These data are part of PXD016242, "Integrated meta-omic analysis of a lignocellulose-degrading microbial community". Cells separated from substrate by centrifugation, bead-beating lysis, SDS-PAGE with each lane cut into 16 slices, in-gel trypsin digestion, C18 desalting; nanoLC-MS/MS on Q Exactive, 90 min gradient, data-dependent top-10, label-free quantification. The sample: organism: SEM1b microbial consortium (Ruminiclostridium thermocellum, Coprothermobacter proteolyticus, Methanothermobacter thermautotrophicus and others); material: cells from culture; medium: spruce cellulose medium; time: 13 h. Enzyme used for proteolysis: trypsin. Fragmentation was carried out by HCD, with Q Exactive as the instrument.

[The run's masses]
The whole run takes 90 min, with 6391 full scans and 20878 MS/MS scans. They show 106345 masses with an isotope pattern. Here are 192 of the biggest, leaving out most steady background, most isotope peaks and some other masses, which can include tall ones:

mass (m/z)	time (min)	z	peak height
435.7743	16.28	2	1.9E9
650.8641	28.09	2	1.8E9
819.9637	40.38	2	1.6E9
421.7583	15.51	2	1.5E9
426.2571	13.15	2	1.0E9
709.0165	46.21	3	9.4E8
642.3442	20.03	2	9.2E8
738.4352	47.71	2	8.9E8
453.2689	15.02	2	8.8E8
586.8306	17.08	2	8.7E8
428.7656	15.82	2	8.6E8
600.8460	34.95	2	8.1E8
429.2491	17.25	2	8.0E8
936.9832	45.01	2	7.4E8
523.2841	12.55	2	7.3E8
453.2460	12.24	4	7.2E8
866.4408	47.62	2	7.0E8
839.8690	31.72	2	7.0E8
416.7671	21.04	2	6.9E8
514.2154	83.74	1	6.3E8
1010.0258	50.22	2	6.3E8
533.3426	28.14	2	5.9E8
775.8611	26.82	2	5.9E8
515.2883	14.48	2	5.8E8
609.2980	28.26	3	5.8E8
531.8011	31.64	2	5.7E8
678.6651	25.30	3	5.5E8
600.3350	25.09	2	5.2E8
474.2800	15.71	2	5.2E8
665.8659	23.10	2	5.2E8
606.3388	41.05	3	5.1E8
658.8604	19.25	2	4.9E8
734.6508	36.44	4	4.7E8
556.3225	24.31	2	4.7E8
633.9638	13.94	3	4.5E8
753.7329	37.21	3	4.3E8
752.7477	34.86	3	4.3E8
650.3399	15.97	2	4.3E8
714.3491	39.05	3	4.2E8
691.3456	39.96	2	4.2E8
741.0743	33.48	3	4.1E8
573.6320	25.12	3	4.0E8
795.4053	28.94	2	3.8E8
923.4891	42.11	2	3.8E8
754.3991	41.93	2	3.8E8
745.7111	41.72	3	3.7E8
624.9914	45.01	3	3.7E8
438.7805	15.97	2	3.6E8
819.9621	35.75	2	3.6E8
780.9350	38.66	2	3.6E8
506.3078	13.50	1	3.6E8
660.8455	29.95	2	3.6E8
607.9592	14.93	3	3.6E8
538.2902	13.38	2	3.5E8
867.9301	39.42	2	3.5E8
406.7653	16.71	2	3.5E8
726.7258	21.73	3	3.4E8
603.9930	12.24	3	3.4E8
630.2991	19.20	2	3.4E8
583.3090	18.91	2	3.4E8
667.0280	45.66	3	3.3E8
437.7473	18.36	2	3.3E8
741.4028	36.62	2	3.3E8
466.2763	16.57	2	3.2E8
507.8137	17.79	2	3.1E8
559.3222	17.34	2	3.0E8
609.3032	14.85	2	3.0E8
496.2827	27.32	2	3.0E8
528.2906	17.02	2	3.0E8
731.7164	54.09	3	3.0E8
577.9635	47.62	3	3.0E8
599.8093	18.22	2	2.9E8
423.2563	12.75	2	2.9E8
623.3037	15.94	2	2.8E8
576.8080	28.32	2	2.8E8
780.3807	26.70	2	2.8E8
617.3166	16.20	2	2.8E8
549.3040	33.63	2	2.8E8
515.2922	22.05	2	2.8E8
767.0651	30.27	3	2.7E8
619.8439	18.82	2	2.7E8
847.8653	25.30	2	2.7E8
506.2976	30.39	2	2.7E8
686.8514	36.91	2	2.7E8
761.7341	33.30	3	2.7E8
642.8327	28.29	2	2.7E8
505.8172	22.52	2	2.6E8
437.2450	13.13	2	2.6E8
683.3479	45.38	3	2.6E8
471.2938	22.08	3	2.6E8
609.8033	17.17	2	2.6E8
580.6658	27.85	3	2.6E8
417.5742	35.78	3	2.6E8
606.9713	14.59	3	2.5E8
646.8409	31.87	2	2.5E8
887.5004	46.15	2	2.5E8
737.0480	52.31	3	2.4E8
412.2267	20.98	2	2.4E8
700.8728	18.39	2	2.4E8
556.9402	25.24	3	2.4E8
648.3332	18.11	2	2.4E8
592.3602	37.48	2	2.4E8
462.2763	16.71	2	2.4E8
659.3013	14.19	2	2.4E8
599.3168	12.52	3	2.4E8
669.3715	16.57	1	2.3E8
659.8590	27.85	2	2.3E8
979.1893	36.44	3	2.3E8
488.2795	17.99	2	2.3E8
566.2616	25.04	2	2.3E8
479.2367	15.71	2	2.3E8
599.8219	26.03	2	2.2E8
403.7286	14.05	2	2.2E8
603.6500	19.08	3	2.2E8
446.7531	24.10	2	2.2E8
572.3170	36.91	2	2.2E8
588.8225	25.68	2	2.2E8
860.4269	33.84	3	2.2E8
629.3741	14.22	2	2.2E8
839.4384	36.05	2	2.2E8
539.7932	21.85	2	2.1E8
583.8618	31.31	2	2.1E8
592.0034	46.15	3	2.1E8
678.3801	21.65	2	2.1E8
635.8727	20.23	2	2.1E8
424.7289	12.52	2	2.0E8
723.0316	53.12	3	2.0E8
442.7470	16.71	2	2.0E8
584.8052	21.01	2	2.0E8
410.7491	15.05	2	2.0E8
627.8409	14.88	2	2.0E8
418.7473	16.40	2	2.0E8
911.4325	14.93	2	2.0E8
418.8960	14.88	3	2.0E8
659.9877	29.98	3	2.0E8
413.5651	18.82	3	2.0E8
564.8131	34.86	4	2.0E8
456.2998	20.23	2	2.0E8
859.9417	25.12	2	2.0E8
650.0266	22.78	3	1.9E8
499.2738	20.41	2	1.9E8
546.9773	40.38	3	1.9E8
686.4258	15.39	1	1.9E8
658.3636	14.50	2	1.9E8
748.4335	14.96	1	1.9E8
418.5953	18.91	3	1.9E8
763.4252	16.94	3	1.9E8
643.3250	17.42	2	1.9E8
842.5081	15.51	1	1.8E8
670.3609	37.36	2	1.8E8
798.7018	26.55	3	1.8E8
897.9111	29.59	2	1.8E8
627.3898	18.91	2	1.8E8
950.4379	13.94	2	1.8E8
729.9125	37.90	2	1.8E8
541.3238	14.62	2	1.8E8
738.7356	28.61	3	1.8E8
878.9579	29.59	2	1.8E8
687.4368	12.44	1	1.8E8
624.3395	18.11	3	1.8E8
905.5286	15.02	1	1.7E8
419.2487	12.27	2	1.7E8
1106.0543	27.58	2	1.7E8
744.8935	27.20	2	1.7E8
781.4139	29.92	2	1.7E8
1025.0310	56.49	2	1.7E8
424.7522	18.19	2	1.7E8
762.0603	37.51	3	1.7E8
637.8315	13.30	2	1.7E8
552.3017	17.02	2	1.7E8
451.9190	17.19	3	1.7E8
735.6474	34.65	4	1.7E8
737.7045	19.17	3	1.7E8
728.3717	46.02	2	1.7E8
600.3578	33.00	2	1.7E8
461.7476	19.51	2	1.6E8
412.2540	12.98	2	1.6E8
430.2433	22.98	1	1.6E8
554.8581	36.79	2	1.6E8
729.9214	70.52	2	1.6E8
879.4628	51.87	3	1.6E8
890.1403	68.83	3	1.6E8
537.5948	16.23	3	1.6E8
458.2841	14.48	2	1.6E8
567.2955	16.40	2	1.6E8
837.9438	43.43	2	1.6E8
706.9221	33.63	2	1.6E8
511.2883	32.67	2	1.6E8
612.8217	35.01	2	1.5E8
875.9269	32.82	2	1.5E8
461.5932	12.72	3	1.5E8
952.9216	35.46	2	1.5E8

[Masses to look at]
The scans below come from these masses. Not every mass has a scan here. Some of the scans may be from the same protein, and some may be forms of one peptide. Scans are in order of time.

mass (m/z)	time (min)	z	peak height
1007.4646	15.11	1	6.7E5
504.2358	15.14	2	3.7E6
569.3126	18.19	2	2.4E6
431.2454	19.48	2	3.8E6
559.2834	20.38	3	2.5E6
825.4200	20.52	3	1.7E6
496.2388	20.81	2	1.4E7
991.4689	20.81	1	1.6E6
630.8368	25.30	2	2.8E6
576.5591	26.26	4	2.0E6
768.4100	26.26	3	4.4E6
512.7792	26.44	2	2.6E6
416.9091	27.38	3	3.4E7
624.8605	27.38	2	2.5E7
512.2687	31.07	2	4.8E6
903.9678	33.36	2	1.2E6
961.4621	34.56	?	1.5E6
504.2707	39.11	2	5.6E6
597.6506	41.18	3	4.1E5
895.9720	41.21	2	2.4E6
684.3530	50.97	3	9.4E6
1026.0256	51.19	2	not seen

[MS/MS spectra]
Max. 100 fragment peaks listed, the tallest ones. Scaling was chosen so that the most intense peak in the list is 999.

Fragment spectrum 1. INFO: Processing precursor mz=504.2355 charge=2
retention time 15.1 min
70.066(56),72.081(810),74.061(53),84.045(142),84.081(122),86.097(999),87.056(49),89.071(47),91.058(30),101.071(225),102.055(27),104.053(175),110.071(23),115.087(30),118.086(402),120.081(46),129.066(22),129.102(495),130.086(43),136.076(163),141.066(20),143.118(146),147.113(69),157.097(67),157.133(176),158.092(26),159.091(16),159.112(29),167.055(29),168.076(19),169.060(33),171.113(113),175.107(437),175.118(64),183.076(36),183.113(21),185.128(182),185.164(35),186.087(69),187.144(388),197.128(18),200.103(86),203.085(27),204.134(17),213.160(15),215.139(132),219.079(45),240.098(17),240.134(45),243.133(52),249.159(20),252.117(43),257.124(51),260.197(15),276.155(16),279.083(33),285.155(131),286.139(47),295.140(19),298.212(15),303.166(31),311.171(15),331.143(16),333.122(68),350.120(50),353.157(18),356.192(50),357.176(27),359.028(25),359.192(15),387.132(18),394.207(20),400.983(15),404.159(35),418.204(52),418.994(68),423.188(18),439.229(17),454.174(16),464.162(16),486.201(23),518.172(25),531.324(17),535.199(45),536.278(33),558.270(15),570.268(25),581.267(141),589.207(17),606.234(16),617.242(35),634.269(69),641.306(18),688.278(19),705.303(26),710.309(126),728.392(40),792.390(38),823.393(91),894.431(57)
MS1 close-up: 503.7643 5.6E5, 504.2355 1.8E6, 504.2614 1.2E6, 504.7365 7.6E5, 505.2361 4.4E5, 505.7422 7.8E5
Sequence: VANAM(ox)MAQGV [highly likely] / VANAMM(ox)AQGV [less likely]
Protein: Glutamate dehydrogenase (Cthe_0374, A3DCD3, Acetivibrio thermocellus)
Peak assignments for the leading candidate: 72.081 [imm. V]; 84.045 [imm. Q-NH3]; 87.056 [imm. N]; 101.071 [imm. Q]; 104.053 [imm. M]; 118.086 [y1]; 143.118 [a2]; 157.097 [y2-H2O]; 171.113 [b2]; 175.107 [y2]; 257.124 [int. ANA]; 285.155 [b3]; 286.139 [y3-NH3]; 303.166 [y3]; 331.143 [int. MAQ]; 333.122 [int. NAM(ox)]; 350.120 [int. AM(ox)M]; 356.192 [b4]; 357.176 [y4-NH3]; 404.159 [int. ANAM(ox)]; 439.229 [b5-CH4SO]; 464.162 [int. NAM(ox)M]; 486.201 [b5-NH3]; 570.268 [b6-CH4SO]; 617.242 [b6-NH3]; 634.269 [b6]; 641.306 [b7-CH4SO]; 688.278 [b7-NH3]; 705.303 [b7]

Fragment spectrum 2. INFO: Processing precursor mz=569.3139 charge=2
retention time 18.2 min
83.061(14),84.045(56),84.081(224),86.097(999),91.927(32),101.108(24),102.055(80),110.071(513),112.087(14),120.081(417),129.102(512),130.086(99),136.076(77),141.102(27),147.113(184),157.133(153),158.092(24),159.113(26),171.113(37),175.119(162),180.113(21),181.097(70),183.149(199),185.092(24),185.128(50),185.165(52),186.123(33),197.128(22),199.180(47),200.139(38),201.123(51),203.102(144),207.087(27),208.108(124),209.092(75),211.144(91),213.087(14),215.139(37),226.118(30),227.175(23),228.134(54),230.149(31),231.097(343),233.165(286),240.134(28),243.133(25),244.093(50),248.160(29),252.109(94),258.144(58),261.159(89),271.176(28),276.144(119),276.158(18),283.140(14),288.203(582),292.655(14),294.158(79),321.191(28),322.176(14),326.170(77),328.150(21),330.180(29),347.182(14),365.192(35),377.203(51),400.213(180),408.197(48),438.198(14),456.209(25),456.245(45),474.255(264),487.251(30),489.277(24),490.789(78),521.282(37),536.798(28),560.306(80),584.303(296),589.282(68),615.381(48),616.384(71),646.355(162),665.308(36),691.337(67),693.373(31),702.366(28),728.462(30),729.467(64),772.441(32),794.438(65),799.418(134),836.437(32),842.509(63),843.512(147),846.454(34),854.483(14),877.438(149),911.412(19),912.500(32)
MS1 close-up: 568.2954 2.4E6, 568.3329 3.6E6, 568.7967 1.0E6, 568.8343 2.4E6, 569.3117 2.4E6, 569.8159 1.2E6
Sequence: QPLPLDPTEK [almost certain]
Protein: Aspartate--tRNA(Asp/Asn) ligase (aspS, O26328, Methanothermobacter thermautotrophicus)
Peak assignments: 84.045 [imm. E-H2O]; 84.081 [imm. K-NH3]; 86.097 [imm. L/I]; 101.108 [imm. K]; 102.055 [imm. E]; 129.102 [y1-H2O]; 130.086 [y1-NH3]; 147.113 [y1]; 208.108 [b2-H2O]; 209.092 [b2-NH3]; 226.118 [b2]; 258.144 [y2-H2O]; 276.158 [y2]; 321.191 [b3-H2O]; 322.176 [b3-NH3]; 326.170 [int. PLD]; 328.150 [int. PTE]; 377.203 [y3]; 400.213 [y7++]; 456.245 [y4-H2O]; 474.255 [y4]; 560.306 [precursor-H2O++]; 589.282 [y5]; 646.355 [b6-H2O]; 702.366 [y6]; 799.418 [y7]; 912.500 [y8]

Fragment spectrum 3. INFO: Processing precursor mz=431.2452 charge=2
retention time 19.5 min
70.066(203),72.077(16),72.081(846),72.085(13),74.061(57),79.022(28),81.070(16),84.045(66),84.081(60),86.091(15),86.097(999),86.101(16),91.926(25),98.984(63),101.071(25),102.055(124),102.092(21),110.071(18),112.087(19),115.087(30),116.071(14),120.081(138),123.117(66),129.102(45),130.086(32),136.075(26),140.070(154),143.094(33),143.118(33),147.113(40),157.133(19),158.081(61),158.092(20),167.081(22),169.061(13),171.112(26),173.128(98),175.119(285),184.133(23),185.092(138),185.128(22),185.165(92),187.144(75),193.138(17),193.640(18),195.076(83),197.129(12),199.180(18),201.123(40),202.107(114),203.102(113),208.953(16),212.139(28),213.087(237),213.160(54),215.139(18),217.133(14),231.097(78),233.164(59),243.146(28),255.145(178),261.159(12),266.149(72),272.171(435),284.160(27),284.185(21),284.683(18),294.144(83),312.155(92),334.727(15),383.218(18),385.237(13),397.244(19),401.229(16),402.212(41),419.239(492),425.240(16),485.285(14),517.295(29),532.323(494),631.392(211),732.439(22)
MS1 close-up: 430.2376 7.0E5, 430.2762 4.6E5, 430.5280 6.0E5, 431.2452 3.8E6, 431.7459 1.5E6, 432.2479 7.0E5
Sequence: ETVLFPR [almost certain]
Protein: Aspartate--tRNA(Asp/Asn) ligase (aspS, O26328, Methanothermobacter thermautotrophicus)
Peak assignments: 70.066 [imm. P]; 72.081 [imm. V]; 74.061 [imm. T]; 84.045 [imm. E-H2O]; 86.097 [imm. L/I]; 102.055 [a1]; 112.087 [imm. R-NH3]; 120.081 [imm. F]; 158.092 [y1-NH3]; 173.128 [int. TV-CO]; 175.119 [y1]; 185.165 [int. VL-CO]; 201.123 [int. TV]; 203.102 [a2]; 213.087 [b2-H2O]; 213.160 [int. VL]; 231.097 [b2]; 233.164 [int. LF-CO]; 255.145 [y2-NH3]; 261.159 [int. LF]; 272.171 [y2]; 312.155 [b3-H2O]; 401.229 [y3-H2O]; 402.212 [y3-NH3]; 419.239 [y3]; 425.240 [b4-H2O]; 532.323 [y4]; 631.392 [y5]; 732.439 [y6]

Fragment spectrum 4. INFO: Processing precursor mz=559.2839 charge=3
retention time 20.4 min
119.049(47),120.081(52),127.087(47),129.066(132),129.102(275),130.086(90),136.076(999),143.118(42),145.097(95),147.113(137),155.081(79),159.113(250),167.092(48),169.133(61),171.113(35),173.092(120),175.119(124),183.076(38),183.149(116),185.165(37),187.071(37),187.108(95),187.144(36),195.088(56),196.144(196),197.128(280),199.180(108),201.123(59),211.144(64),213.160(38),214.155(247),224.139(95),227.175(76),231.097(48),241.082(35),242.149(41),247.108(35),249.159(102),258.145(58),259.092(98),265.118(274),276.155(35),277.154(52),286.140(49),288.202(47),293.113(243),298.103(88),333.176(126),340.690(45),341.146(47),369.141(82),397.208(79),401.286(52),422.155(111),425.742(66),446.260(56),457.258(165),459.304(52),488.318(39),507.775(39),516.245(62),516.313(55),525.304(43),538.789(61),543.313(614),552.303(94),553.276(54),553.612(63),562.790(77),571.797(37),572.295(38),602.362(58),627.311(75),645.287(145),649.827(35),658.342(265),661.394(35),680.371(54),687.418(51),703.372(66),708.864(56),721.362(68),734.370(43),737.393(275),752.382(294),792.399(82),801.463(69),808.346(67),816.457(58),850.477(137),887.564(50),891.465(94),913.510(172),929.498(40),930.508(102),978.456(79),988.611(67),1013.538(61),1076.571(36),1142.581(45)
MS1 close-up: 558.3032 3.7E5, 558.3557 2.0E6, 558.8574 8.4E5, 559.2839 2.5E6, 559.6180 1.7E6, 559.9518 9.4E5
Sequence: QIYEEYLGHPLGEK [almost certain]
Protein: Hydrogenase (COPRO5265_0181, B5Y704, Coprothermobacter proteolyticus)
Peak assignments: 129.102 [y1-H2O]; 130.086 [y1-NH3]; 136.076 [imm. Y]; 147.113 [y1]; 167.092 [y3++]; 214.155 [a2]; 224.139 [b2-H2O]; 242.149 [b2]; 258.145 [y2-H2O]; 276.155 [y2]; 333.176 [y3]; 340.690 [y6++]; 397.208 [int. PLGE]; 422.155 [int. YEE]; 425.742 [y8++]; 446.260 [y4]; 516.245 [b4-H2O]; 525.304 [y5-H2O]; 543.313 [y5]; 553.276 [precursor-H2O+++]; 553.612 [precursor-H2O+++ M+1]; 562.790 [y10-H2O++]; 571.797 [y10++]; 572.295 [y10++ M+1]; 627.311 [y11-H2O++]; 645.287 [b5-H2O]; 680.371 [y6]; 737.393 [y7]; 808.346 [b6-H2O]; 850.477 [y8]; 978.456 [b8-H2O]; 1013.538 [y9]; 1142.581 [y10]

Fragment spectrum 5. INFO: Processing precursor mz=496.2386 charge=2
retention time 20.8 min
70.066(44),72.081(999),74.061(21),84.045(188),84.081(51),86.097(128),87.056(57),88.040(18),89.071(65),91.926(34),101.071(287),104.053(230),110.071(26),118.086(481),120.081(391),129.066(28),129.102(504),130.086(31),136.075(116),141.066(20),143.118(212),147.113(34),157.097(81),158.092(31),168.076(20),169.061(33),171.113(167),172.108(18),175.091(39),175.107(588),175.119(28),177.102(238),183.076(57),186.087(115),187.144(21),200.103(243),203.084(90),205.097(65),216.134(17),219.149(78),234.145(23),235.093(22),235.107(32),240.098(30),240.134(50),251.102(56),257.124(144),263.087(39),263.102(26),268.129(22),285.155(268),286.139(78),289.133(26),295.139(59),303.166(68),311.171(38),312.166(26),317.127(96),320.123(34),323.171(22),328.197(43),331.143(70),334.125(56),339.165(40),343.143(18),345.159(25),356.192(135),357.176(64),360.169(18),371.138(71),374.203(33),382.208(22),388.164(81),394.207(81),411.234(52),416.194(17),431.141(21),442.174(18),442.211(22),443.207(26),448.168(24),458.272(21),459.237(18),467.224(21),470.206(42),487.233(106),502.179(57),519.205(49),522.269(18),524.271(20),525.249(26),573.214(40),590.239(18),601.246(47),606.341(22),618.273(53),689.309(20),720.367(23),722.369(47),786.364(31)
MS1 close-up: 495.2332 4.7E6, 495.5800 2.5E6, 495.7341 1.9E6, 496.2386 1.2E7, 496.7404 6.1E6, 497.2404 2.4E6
Compared with scan 1, this peptide measures about 15.99 Da lighter. The peaks in common include scan 1's b2, b3, b4, y1, y2 and y3. Moved by the same mass: scan 1's b6 to 618.273, b7 to 689.309.
Sequence: VANAMMAQGV [almost certain]
Protein: Glutamate dehydrogenase (Cthe_0374, A3DCD3, Acetivibrio thermocellus)
Peak assignments: 72.081 [imm. V]; 84.045 [imm. Q-NH3]; 87.056 [imm. N]; 101.071 [imm. Q]; 104.053 [imm. M]; 118.086 [y1]; 143.118 [a2]; 157.097 [y2-H2O]; 158.092 [int. AN-CO]; 171.113 [b2]; 172.108 [int. AQ-CO]; 175.091 [int. AM-CO]; 175.107 [y2]; 186.087 [int. AN]; 200.103 [int. AQ]; 203.084 [int. AM]; 235.093 [int. MM-CO]; 257.124 [int. ANA]; 263.087 [int. MM]; 268.129 [b3-NH3]; 285.155 [b3]; 286.139 [y3-NH3]; 303.166 [y3]; 317.127 [int. NAM]; 328.197 [a4]; 331.143 [int. MAQ]; 334.125 [int. AMM]; 339.165 [b4-NH3]; 356.192 [b4]; 357.176 [y4-NH3]; 374.203 [y4]; 388.164 [int. ANAM]; 448.168 [int. NAMM]; 459.237 [a5]; 470.206 [b5-NH3]; 487.233 [b5]; 601.246 [b6-NH3]; 618.273 [b6]; 689.309 [b7]

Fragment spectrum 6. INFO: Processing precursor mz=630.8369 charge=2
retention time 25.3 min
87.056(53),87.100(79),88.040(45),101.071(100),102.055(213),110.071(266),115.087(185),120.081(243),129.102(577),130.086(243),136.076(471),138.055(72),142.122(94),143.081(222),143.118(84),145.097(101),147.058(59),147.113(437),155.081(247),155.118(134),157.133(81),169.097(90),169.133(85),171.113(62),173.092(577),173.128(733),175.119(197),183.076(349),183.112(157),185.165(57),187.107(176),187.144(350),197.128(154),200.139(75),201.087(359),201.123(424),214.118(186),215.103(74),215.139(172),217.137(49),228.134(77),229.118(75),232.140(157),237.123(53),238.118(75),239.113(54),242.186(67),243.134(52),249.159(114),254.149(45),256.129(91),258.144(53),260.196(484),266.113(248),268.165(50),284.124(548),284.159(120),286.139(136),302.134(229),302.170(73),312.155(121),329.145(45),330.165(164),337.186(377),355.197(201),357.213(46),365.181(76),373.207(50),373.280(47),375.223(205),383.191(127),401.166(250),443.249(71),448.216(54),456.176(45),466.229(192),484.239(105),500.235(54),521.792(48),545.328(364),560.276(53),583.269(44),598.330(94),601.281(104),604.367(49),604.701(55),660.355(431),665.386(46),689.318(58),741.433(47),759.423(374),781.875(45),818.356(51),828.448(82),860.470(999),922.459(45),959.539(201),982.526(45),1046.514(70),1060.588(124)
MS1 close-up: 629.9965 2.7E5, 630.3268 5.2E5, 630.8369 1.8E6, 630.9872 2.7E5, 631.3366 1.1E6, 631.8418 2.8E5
Sequence: EATVTVDGLDLK [almost certain]
Protein: Hydrogenase (COPRO5265_0181, B5Y704, Coprothermobacter proteolyticus)
Peak assignments: 88.040 [imm. D]; 102.055 [a1]; 129.102 [y1-H2O]; 130.086 [y1-NH3]; 147.113 [y1]; 173.092 [a2]; 183.076 [b2-H2O]; 201.087 [b2]; 242.186 [y2-H2O]; 260.196 [y2]; 284.124 [b3-H2O]; 284.159 [int. TVT-H2O]; 286.139 [int. DGL]; 302.134 [b3]; 302.170 [int. TVT]; 357.213 [y3-H2O]; 373.207 [int. ATVT]; 375.223 [y3]; 383.191 [b4-H2O]; 401.166 [int. DGLD]; 484.239 [b5-H2O]; 521.792 [y10-H2O++]; 545.328 [y5]; 660.355 [y6]; 759.423 [y7]; 860.470 [y8]; 959.539 [y9]; 1060.588 [y10]

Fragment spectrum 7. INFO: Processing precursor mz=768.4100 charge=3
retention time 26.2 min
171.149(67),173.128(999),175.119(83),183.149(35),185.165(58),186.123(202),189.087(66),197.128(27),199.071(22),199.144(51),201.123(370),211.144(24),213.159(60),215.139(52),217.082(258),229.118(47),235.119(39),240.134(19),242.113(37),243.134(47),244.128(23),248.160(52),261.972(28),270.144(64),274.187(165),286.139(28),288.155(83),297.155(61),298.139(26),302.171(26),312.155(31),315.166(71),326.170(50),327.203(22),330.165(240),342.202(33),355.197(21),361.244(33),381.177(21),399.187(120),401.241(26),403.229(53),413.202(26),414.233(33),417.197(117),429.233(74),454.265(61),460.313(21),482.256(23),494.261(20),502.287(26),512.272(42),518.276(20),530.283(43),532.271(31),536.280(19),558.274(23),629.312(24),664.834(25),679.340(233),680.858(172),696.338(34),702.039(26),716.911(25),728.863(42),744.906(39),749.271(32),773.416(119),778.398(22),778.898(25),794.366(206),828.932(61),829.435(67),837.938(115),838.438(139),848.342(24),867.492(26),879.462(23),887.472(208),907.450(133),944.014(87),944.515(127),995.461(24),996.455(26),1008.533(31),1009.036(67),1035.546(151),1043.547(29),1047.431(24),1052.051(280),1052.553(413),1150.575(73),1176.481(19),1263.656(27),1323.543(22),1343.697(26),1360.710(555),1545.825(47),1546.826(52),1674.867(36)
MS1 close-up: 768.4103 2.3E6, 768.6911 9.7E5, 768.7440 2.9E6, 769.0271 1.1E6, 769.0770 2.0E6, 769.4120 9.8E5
Sequence: TVSEIVEGKPLDKIDFEEVR [almost certain]
Protein: Hydrogenase (COPRO5265_0181, B5Y704, Coprothermobacter proteolyticus)
Peak assignments: 173.128 [a2]; 175.119 [y1]; 183.149 [int. PL-CO]; 185.165 [int. IV-CO]; 186.123 [int. GK]; 189.087 [int. SE-CO]; 199.071 [int. SE-H2O]; 201.123 [b2]; 211.144 [int. PL]; 213.159 [int. IV]; 215.139 [int. EI-CO]; 217.082 [int. SE]; 229.118 [int. VE]; 243.134 [int. EI]; 244.128 [int. DK]; 270.144 [b3-H2O]; 274.187 [y2]; 286.139 [int. VEG]; 288.155 [b3]; 297.155 [int. EGK-H2O]; 312.155 [int. SEI-H2O]; 315.166 [int. EGK]; 326.170 [int. PLD]; 330.165 [int. SEI]; 342.202 [int. EIV]; 399.187 [b4-H2O]; 403.229 [y3]; 414.233 [int. VEGK]; 417.197 [b4]; 429.233 [int. VSEI]; 454.265 [int. KPLD]; 502.287 [a5]; 512.272 [b5-H2O]; 518.276 [y8++]; 530.283 [b5]; 532.271 [y4]; 679.340 [y5]; 680.858 [y11++]; 744.906 [y12++]; 773.416 [y13++]; 794.366 [y6]; 828.932 [y14-H2O++]; 829.435 [y14-H2O++ M+1]; 837.938 [y14++]; 838.438 [y14++ M+1]; 887.472 [y15++]; 907.450 [y7]; 944.014 [y16++]; 944.515 [y16++ M+1]; 1008.533 [y17++]; 1009.036 [y17++ M+1]; 1035.546 [y8]; 1043.547 [y18-NH3++]; 1052.051 [y18++]; 1052.553 [y18++ M+1]; 1150.575 [y9]; 1263.656 [y10]; 1360.710 [y11]; 1545.825 [y13]; 1546.826 [y13 M+1]; 1674.867 [y14]

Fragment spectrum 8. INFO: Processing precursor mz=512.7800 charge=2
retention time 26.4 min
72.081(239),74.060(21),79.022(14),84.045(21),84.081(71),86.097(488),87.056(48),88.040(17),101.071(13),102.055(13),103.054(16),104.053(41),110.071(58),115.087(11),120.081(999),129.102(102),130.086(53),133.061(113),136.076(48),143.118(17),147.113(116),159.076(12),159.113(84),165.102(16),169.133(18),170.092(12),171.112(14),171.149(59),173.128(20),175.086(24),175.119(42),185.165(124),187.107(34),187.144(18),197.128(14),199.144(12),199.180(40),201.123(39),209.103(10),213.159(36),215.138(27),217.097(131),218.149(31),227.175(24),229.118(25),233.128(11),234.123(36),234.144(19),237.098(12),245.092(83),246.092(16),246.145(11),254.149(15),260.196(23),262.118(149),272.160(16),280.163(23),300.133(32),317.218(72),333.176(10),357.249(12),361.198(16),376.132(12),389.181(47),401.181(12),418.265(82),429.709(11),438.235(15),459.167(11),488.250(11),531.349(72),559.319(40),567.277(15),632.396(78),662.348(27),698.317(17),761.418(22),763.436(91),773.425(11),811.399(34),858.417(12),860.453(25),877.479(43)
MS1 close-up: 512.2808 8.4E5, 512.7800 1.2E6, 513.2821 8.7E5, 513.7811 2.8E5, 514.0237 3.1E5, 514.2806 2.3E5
Sequence: FNMTLTGLK [almost certain]
Protein: Aspartate--tRNA(Asp/Asn) ligase (aspS, O26328, Methanothermobacter thermautotrophicus)
Peak assignments: 74.060 [imm. T]; 84.081 [imm. K-NH3]; 86.097 [imm. L/I]; 87.056 [imm. N]; 104.053 [imm. M]; 120.081 [imm. F]; 129.102 [y1-H2O]; 130.086 [y1-NH3]; 143.118 [int. GL-CO]; 147.113 [y1]; 159.076 [int. TG]; 171.112 [int. GL]; 187.144 [int. TL-CO]; 197.128 [int. TL-H2O]; 201.123 [y4-NH3++]; 215.138 [int. TL]; 234.123 [a2]; 245.092 [b2-NH3]; 246.092 [int. NM]; 254.149 [int. LTG-H2O]; 260.196 [y2]; 262.118 [b2]; 272.160 [int. LTG]; 317.218 [y3]; 376.132 [b3-NH3]; 418.265 [y4]; 531.349 [y5]; 632.396 [y6]; 763.436 [y7]; 860.453 [y8-NH3]; 877.479 [y8]

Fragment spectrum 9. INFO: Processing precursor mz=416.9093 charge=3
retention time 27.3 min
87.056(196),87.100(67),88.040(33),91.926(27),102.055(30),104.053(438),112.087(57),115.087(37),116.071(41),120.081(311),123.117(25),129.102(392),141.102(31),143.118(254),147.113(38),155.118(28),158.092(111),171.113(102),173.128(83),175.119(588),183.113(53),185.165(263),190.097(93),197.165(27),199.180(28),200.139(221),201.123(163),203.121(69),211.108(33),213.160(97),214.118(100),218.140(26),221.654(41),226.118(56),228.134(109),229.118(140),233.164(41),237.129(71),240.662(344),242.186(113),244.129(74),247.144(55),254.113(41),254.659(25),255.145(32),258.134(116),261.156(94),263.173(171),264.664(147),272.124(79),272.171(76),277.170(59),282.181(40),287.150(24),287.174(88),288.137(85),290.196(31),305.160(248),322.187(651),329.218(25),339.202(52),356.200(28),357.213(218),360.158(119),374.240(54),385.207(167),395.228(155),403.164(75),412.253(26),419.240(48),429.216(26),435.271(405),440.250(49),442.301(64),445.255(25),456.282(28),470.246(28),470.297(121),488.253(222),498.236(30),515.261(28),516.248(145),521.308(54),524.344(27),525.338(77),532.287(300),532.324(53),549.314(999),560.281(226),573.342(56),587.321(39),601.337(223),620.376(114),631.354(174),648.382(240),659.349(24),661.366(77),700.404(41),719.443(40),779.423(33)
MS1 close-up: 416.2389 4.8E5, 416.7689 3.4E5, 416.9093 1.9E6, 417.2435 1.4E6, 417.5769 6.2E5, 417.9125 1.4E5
Sequence: LKDIMVNIFR [almost certain]
Protein: Glutamate dehydrogenase (Cthe_0374, A3DCD3, Acetivibrio thermocellus)
Peak assignments: 87.056 [imm. N]; 88.040 [imm. D]; 104.053 [imm. M]; 112.087 [imm. R-NH3]; 120.081 [imm. F]; 158.092 [y1-NH3]; 175.119 [y1]; 200.139 [int. NI-CO]; 201.123 [int. DI-CO]; 214.118 [int. VN]; 218.140 [y3++]; 228.134 [int. NI]; 229.118 [int. DI]; 242.186 [b2]; 244.129 [int. KD]; 305.160 [y2-NH3]; 322.187 [y2]; 329.218 [a3]; 339.202 [b3-H2O]; 357.213 [b3]; 360.158 [int. DIM]; 435.271 [y3]; 442.301 [a4]; 470.297 [b4]; 488.253 [int. KDIM]; 532.287 [y4-NH3]; 549.314 [y4]; 573.342 [a5]; 601.337 [b5]; 631.354 [y5-NH3]; 648.382 [y5]; 700.404 [b6]; 779.423 [y6]

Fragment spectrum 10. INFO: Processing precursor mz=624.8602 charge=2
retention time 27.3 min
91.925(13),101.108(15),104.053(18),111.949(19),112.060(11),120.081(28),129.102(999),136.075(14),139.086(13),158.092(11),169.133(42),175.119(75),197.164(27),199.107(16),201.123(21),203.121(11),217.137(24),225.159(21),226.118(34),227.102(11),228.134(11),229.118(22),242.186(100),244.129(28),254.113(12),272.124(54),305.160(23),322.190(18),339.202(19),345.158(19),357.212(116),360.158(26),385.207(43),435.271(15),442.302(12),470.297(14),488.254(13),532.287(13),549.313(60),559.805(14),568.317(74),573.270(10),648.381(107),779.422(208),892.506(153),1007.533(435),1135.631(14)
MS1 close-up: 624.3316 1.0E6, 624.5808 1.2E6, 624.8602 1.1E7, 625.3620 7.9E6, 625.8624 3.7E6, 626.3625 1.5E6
The same neutral mass as scan 9, at another charge and at about the same time. The peaks in common include that scan's b3, b4, y1, y2, y3, y4, y5 and y6.
Sequence: LKDIMVNIFR [almost certain]
Protein: Glutamate dehydrogenase (Cthe_0374, A3DCD3, Acetivibrio thermocellus)
Peak assignments: 101.108 [imm. K]; 104.053 [imm. M]; 120.081 [imm. F]; 158.092 [y1-NH3]; 175.119 [y1]; 201.123 [int. DI-CO]; 225.159 [b2-NH3]; 228.134 [int. NI]; 229.118 [int. DI]; 242.186 [b2]; 244.129 [int. KD]; 305.160 [y2-NH3]; 322.190 [y2]; 339.202 [b3-H2O]; 345.158 [int. MVN]; 357.212 [b3]; 360.158 [int. DIM]; 435.271 [y3]; 442.302 [a4]; 470.297 [b4]; 488.254 [int. KDIM]; 532.287 [y4-NH3]; 549.313 [y4]; 559.805 [y9-NH3++]; 568.317 [y9++]; 648.381 [y5]; 779.422 [y6]; 892.506 [y7]; 1007.533 [y8]; 1135.631 [y9]

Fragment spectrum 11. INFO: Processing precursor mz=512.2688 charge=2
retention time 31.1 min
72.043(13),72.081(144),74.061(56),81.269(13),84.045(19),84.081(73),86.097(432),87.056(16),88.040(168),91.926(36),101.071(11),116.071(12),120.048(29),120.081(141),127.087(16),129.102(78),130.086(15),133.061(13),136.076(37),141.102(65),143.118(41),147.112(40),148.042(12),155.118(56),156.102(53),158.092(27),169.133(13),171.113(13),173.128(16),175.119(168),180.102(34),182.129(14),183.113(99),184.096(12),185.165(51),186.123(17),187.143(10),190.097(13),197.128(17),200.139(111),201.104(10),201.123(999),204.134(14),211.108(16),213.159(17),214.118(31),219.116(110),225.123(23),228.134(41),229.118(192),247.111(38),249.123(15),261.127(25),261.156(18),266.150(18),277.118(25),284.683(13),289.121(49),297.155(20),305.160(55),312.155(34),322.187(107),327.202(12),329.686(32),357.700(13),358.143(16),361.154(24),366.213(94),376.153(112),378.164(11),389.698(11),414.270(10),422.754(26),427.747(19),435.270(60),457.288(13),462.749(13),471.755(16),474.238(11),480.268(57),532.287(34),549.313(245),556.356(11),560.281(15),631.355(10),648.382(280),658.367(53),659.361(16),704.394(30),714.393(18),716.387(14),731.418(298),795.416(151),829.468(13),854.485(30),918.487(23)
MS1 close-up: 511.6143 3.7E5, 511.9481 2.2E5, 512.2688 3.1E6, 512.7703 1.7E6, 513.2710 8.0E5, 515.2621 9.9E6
Against scan 10, the neutral mass is about 225.18 Da lighter. Recurring here: that scan's y1, y2, y3, y4 and y5.
Sequence: DIM(ox)VNIFR [almost certain]
Protein: Glutamate dehydrogenase (Cthe_0374, A3DCD3, Acetivibrio thermocellus)
Peak assignments: 72.081 [imm. V]; 86.097 [imm. L/I]; 87.056 [imm. N]; 88.040 [a1]; 120.081 [imm. F]; 158.092 [y1-NH3]; 175.119 [y1]; 186.123 [int. VN-CO]; 200.139 [int. NI-CO]; 201.123 [a2]; 211.108 [b2-H2O]; 214.118 [int. VN]; 219.116 [int. M(ox)V-CO]; 228.134 [int. NI]; 229.118 [b2]; 247.111 [int. M(ox)V]; 261.127 [int. IM(ox)]; 305.160 [y2-NH3]; 312.155 [b3-CH4SO]; 322.187 [y2]; 327.202 [int. VNI]; 358.143 [b3-H2O]; 361.154 [int. M(ox)VN]; 376.153 [b3]; 389.698 [y6-NH3++]; 435.270 [y3]; 474.238 [int. IM(ox)VN]; 480.268 [precursor-CH4SO++]; 532.287 [y4-NH3]; 549.313 [y4]; 631.355 [y5-NH3]; 648.382 [y5]; 731.418 [y6-CH4SO]; 795.416 [y6]

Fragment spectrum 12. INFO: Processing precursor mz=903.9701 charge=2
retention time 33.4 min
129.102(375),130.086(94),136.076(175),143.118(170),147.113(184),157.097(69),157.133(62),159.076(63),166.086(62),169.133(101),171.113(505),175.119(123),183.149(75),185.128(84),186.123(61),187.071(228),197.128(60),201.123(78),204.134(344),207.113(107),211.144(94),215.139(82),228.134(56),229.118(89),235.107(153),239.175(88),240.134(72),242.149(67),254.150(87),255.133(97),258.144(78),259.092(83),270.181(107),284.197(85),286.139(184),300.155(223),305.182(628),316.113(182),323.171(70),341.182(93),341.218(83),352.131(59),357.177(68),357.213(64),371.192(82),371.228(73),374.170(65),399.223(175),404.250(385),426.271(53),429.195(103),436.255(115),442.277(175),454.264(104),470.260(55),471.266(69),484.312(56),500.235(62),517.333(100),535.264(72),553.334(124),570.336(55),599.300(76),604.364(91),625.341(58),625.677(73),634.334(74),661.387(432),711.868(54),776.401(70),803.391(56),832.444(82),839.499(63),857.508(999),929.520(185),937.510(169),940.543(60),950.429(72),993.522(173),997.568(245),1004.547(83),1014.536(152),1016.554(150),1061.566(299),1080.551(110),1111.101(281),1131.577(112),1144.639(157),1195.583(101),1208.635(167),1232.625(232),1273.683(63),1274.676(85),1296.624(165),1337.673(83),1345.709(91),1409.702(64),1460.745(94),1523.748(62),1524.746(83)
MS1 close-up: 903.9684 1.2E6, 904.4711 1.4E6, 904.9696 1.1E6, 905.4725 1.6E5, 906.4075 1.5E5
Sequence: VALGEEFGM(ox)PVGSIVTGK [almost certain]
Protein: Hydrogenase (COPRO5265_0181, B5Y704, Coprothermobacter proteolyticus)
Peak assignments: 129.102 [y1-H2O]; 130.086 [y1-NH3]; 143.118 [a2]; 147.113 [y1]; 171.113 [b2]; 186.123 [y2-H2O]; 204.134 [y2]; 240.134 [int. GSI-H2O]; 242.149 [int. ALG]; 254.150 [int. PVG]; 258.144 [int. GSI]; 284.197 [b3]; 300.155 [int. LGE]; 305.182 [y3]; 316.113 [int. GEE]; 341.182 [int. PVGS]; 341.218 [b4]; 352.131 [int. FGM(ox)]; 357.213 [int. VGSI]; 371.192 [int. ALGE]; 371.228 [int. IVTG]; 404.250 [y4]; 429.195 [int. LGEE]; 454.264 [int. PVGSI]; 470.260 [b5]; 517.333 [y5]; 553.334 [int. PVGSIV]; 599.300 [b6]; 604.364 [y6]; 661.387 [y7]; 803.391 [b8]; 839.499 [y9-H2O]; 857.508 [y9]; 940.543 [y10-CH4SO]; 950.429 [b9]; 997.568 [y11-CH4SO]; 1004.547 [y10]; 1061.566 [y11]; 1144.639 [y12-CH4SO]; 1208.635 [y12]; 1273.683 [y13-CH4SO]; 1274.676 [y13-CH4SO M+1]; 1337.673 [y13]; 1523.748 [y15]; 1524.746 [y15 M+1]
Probable second peptide in the scan: IGVELTDSPYVVVNM(ox)R, charge 2, m/z 904.47; its peaks: 175.119 [y1]; 270.181 [b3]; 399.223 [b4]; 535.264 [y4]; 634.334 [y5]; 993.522 [y8]; 1080.551 [y9]; 1195.583 [y10]; 1296.624 [y11]; 1409.702 [y12]

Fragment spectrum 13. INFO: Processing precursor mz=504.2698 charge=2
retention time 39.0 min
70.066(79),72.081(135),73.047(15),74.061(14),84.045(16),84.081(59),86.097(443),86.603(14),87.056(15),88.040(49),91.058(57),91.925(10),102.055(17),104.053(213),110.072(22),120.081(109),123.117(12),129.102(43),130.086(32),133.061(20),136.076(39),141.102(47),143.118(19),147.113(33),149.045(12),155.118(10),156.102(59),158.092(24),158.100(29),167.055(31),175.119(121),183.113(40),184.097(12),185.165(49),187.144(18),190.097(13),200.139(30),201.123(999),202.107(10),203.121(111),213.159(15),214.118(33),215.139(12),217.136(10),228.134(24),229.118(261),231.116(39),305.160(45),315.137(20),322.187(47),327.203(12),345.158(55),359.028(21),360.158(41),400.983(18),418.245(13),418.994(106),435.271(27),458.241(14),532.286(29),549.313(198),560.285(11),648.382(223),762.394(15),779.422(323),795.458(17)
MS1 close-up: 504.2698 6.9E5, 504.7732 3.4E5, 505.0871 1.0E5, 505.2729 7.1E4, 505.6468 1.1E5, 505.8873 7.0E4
Relative to scan 11, the neutral mass is about 16.00 Da lighter. The peaks in common include that scan's b2, y1, y2, y3, y4 and y5. Shifted by that mass: scan 11's b3 to 360.158, y6 to 779.422.
Sequence: DIMVNIFR [almost certain]
Protein: Glutamate dehydrogenase (Cthe_0374, A3DCD3, Acetivibrio thermocellus)
Peak assignments: 72.081 [imm. V]; 86.097 [imm. L/I]; 87.056 [imm. N]; 88.040 [a1]; 104.053 [imm. M]; 120.081 [imm. F]; 158.092 [y1-NH3]; 175.119 [y1]; 200.139 [int. NI-CO]; 201.123 [a2]; 203.121 [int. MV-CO]; 214.118 [int. VN]; 228.134 [int. NI]; 229.118 [b2]; 231.116 [int. MV]; 305.160 [y2-NH3]; 322.187 [y2]; 327.203 [int. VNI]; 345.158 [int. MVN]; 360.158 [b3]; 418.245 [y3-NH3]; 435.271 [y3]; 458.241 [int. IMVN]; 532.286 [y4-NH3]; 549.313 [y4]; 648.382 [y5]; 762.394 [y6-NH3]; 779.422 [y6]

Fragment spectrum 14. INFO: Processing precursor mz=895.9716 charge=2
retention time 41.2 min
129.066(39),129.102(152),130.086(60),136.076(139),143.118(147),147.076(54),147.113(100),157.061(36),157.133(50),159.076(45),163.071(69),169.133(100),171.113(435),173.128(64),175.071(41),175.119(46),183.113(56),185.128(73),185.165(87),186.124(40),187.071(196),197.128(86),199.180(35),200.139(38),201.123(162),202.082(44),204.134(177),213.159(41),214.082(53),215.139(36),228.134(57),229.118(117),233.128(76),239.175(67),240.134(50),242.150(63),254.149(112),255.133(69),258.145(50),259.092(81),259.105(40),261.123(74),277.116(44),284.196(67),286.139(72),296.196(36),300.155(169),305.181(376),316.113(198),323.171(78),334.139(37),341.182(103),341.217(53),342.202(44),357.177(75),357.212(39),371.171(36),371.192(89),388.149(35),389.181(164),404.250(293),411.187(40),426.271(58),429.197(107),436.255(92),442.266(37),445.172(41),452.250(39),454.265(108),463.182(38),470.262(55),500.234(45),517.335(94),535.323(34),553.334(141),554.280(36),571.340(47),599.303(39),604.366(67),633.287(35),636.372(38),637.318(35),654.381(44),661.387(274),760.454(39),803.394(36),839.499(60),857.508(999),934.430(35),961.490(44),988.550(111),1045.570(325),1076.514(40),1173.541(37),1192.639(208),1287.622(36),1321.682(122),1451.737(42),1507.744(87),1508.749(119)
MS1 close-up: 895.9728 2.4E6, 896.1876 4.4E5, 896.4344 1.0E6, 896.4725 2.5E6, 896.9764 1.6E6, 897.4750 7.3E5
Relative to scan 12, the neutral mass is about 16.00 Da lighter. Shared peaks include scan 12's y1, y2, y3, y4, y5, y6, y7 and y9. Shifted by that mass: that scan's b9 to 934.430, y10 to 988.550, y11 to 1045.570, y12 to 1192.639, y13 to 1321.682.
Sequence: VALGEEFGMPVGSIVTGK [almost certain]
Protein: Hydrogenase (COPRO5265_0181, B5Y704, Coprothermobacter proteolyticus)
Peak assignments: 129.102 [y1-H2O]; 130.086 [y1-NH3]; 143.118 [a2]; 147.113 [y1]; 157.133 [int. AL-CO]; 159.076 [int. TG]; 169.133 [int. PV-CO]; 171.113 [b2]; 173.128 [int. SI-CO]; 183.113 [int. SI-H2O]; 185.128 [int. AL]; 185.165 [int. IV-CO]; 186.124 [y2-H2O]; 187.071 [int. GE]; 197.128 [int. PV]; 201.123 [int. SI]; 204.134 [y2]; 213.159 [int. IV]; 240.134 [int. GSI-H2O]; 242.150 [int. ALG]; 254.149 [int. PVG]; 258.145 [int. GSI]; 259.092 [int. EE]; 259.105 [int. EF-H2O]; 277.116 [int. EF]; 284.196 [b3]; 300.155 [int. LGE]; 305.181 [y3]; 316.113 [int. GEE]; 334.139 [int. EFG]; 341.182 [int. PVGS]; 341.217 [b4]; 357.212 [int. VGSI]; 371.192 [int. ALGE]; 404.250 [y4]; 429.197 [int. LGEE]; 442.266 [a5]; 452.250 [b5-H2O]; 454.265 [int. PVGSI]; 463.182 [int. GEEF]; 470.262 [b5]; 517.335 [y5]; 553.334 [int. PVGSIV]; 599.303 [b6]; 604.366 [y6]; 661.387 [y7]; 760.454 [y8]; 803.394 [b8]; 839.499 [y9-H2O]; 857.508 [y9]; 934.430 [b9]; 988.550 [y10]; 1045.570 [y11]; 1192.639 [y12]; 1321.682 [y13]; 1507.744 [y15]; 1508.749 [y15 M+1]

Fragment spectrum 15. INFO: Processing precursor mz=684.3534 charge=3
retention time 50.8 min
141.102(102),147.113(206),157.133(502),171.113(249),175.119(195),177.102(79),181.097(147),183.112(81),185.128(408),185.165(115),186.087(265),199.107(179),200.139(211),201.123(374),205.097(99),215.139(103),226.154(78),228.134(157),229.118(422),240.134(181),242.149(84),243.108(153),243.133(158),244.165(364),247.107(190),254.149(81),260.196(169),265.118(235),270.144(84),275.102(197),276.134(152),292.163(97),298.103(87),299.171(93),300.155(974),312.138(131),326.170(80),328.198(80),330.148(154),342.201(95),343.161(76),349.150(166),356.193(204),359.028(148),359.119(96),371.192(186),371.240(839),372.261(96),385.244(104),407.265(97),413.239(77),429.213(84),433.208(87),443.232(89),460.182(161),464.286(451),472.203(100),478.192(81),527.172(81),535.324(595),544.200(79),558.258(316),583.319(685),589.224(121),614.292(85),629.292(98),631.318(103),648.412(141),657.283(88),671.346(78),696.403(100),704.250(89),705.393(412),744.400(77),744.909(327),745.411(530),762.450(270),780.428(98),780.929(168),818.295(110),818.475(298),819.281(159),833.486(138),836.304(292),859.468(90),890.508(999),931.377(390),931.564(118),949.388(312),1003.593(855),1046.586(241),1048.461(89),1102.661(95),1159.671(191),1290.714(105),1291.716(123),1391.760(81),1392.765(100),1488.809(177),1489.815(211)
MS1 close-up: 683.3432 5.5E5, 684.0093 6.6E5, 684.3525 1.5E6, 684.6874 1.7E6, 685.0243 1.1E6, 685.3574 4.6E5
Sequence: EYGQEDNLVLGANIAGFLK [almost certain]
Protein: Glutamate dehydrogenase (Cthe_0374, A3DCD3, Acetivibrio thermocellus)
Peak assignments: 147.113 [y1]; 242.149 [int. LGA]; 243.108 [int. GAN]; 260.196 [y2]; 265.118 [a2]; 275.102 [b2-H2O]; 276.134 [int. AGF]; 299.171 [int. ANI]; 343.161 [int. DNL]; 349.150 [int. YGQ]; 356.193 [int. LGAN]; 359.119 [int. EDN]; 407.265 [y3]; 460.182 [b4-H2O]; 464.286 [y4]; 472.203 [int. EDNL]; 478.192 [b4]; 535.324 [y5]; 589.224 [b5-H2O]; 648.412 [y6]; 704.250 [b6-H2O]; 762.450 [y7]; 818.295 [b7-H2O]; 819.281 [b7-NH3]; 833.486 [y8]; 836.304 [b7]; 890.508 [y9]; 931.377 [b8-H2O]; 949.388 [b8]; 1003.593 [y10]; 1048.461 [b9]; 1102.661 [y11]
Probable second peptide in the scan: IWELIDAM(ox)DSYIPDPVR, charge 3, m/z 683.67; its peaks: 175.119 [y1]; 371.240 [y3]; 429.213 [b3]; 583.319 [y5]; 696.403 [y6]; 859.468 [y7]

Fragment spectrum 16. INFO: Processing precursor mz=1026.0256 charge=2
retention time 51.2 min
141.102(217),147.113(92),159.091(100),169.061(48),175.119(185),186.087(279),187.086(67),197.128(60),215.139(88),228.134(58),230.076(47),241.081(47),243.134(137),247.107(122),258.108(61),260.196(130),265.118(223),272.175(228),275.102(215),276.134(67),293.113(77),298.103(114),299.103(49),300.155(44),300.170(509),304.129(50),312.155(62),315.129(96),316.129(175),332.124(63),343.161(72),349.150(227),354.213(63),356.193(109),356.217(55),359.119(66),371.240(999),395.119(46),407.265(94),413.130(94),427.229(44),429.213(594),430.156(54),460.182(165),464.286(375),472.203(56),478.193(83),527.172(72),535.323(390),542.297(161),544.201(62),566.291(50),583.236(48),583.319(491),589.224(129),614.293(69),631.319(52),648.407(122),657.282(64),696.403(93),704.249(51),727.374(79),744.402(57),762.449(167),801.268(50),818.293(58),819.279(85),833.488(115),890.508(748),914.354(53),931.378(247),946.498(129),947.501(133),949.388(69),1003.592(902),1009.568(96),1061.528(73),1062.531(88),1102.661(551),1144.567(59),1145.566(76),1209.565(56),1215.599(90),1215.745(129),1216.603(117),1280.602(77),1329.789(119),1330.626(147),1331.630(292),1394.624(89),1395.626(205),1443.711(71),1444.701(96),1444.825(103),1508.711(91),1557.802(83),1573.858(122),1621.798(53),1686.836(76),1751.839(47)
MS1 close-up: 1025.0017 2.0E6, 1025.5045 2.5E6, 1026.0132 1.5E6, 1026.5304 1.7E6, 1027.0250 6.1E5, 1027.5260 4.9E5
Same neutral mass as scan 15, in a different charge state and at about the same time. The peaks in common include that scan's y4, y5, y6, y7, y8, y9, y10 and y11.
Sequence: EYGQEDNLVLGANIAGFLK [almost certain]
Protein: Glutamate dehydrogenase (Cthe_0374, A3DCD3, Acetivibrio thermocellus)
Peak assignments: 147.113 [y1]; 260.196 [y2]; 265.118 [a2]; 275.102 [b2-H2O]; 276.134 [int. AGF]; 293.113 [b2]; 315.129 [int. GQE]; 332.124 [b3-H2O]; 343.161 [int. DNL]; 349.150 [int. YGQ]; 356.193 [int. LGAN]; 359.119 [int. EDN]; 407.265 [y3]; 430.156 [int. GQED]; 460.182 [b4-H2O]; 464.286 [y4]; 472.203 [int. EDNL]; 478.193 [b4]; 535.323 [y5]; 589.224 [b5-H2O]; 648.407 [y6]; 704.249 [b6-H2O]; 762.449 [y7]; 818.293 [b7-H2O]; 819.279 [b7-NH3]; 833.488 [y8]; 890.508 [y9]; 931.378 [b8-H2O]; 949.388 [b8]; 1003.592 [y10]; 1102.661 [y11]; 1215.745 [y12]; 1329.789 [y13]; 1444.825 [y14]; 1573.858 [y15]
Probable second peptide in the scan: IWELIDAM(ox)DSYIPDPVR, charge 2, m/z 1025.00; its peaks: 175.119 [y1]; 300.170 [b2]; 371.240 [y3]; 429.213 [b3]; 542.297 [b4]; 583.319 [y5]; 696.403 [y6]; 946.498 [y8]; 1061.528 [y9]; 1394.624 [y12]

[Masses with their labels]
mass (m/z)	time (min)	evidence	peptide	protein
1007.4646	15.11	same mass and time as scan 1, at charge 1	VANAM(ox)MAQGV (site uncertain)	Glutamate dehydrogenase (A3DCD3)
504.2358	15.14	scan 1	VANAM(ox)MAQGV (site uncertain)	Glutamate dehydrogenase (A3DCD3)
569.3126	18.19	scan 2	QPLPLDPTEK	aspS
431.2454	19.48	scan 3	ETVLFPR	aspS
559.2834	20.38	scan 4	QIYEEYLGHPLGEK	Hydrogenase (B5Y704)
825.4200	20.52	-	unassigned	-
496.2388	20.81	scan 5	VANAMMAQGV	Glutamate dehydrogenase (A3DCD3)
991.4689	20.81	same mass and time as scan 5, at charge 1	VANAMMAQGV	Glutamate dehydrogenase (A3DCD3)
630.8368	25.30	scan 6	EATVTVDGLDLK	Hydrogenase (B5Y704)
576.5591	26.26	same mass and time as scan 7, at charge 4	TVSEIVEGKPLDKIDFEEVR	Hydrogenase (B5Y704)
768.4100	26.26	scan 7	TVSEIVEGKPLDKIDFEEVR	Hydrogenase (B5Y704)
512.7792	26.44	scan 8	FNMTLTGLK	aspS
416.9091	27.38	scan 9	LKDIMVNIFR	Glutamate dehydrogenase (A3DCD3)
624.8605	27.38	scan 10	LKDIMVNIFR	Glutamate dehydrogenase (A3DCD3)
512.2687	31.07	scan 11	DIM(ox)VNIFR	Glutamate dehydrogenase (A3DCD3)
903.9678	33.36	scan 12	VALGEEFGM(ox)PVGSIVTGK	Hydrogenase (B5Y704)
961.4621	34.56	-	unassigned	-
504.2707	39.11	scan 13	DIMVNIFR	Glutamate dehydrogenase (A3DCD3)
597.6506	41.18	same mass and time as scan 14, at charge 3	VALGEEFGMPVGSIVTGK	Hydrogenase (B5Y704)
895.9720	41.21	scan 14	VALGEEFGMPVGSIVTGK	Hydrogenase (B5Y704)
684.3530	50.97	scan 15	EYGQEDNLVLGANIAGFLK	Glutamate dehydrogenase (A3DCD3)
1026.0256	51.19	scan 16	EYGQEDNLVLGANIAGFLK	Glutamate dehydrogenase (A3DCD3)

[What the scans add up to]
- Scans 1, 5, 9, 10, 11, 13, 15 and 16: 4 peptides of Glutamate dehydrogenase (Cthe_0374, A3DCD3, Acetivibrio thermocellus). These scans cover residues 399-408 and 416-444 of its 444 residues.
- Scans 2, 3 and 8: 3 peptides of Aspartate--tRNA(Asp/Asn) ligase (aspS, O26328, Methanothermobacter thermautotrophicus). These scans cover residues 108-117, 412-420 and 424-430 of its 437 residues.
- Scans 4, 6, 7, 12 and 14: 4 peptides of Hydrogenase (COPRO5265_0181, B5Y704, Coprothermobacter proteolyticus). These scans cover residues 236-253, 431-450, 457-468 and 549-562 of its 581 residues.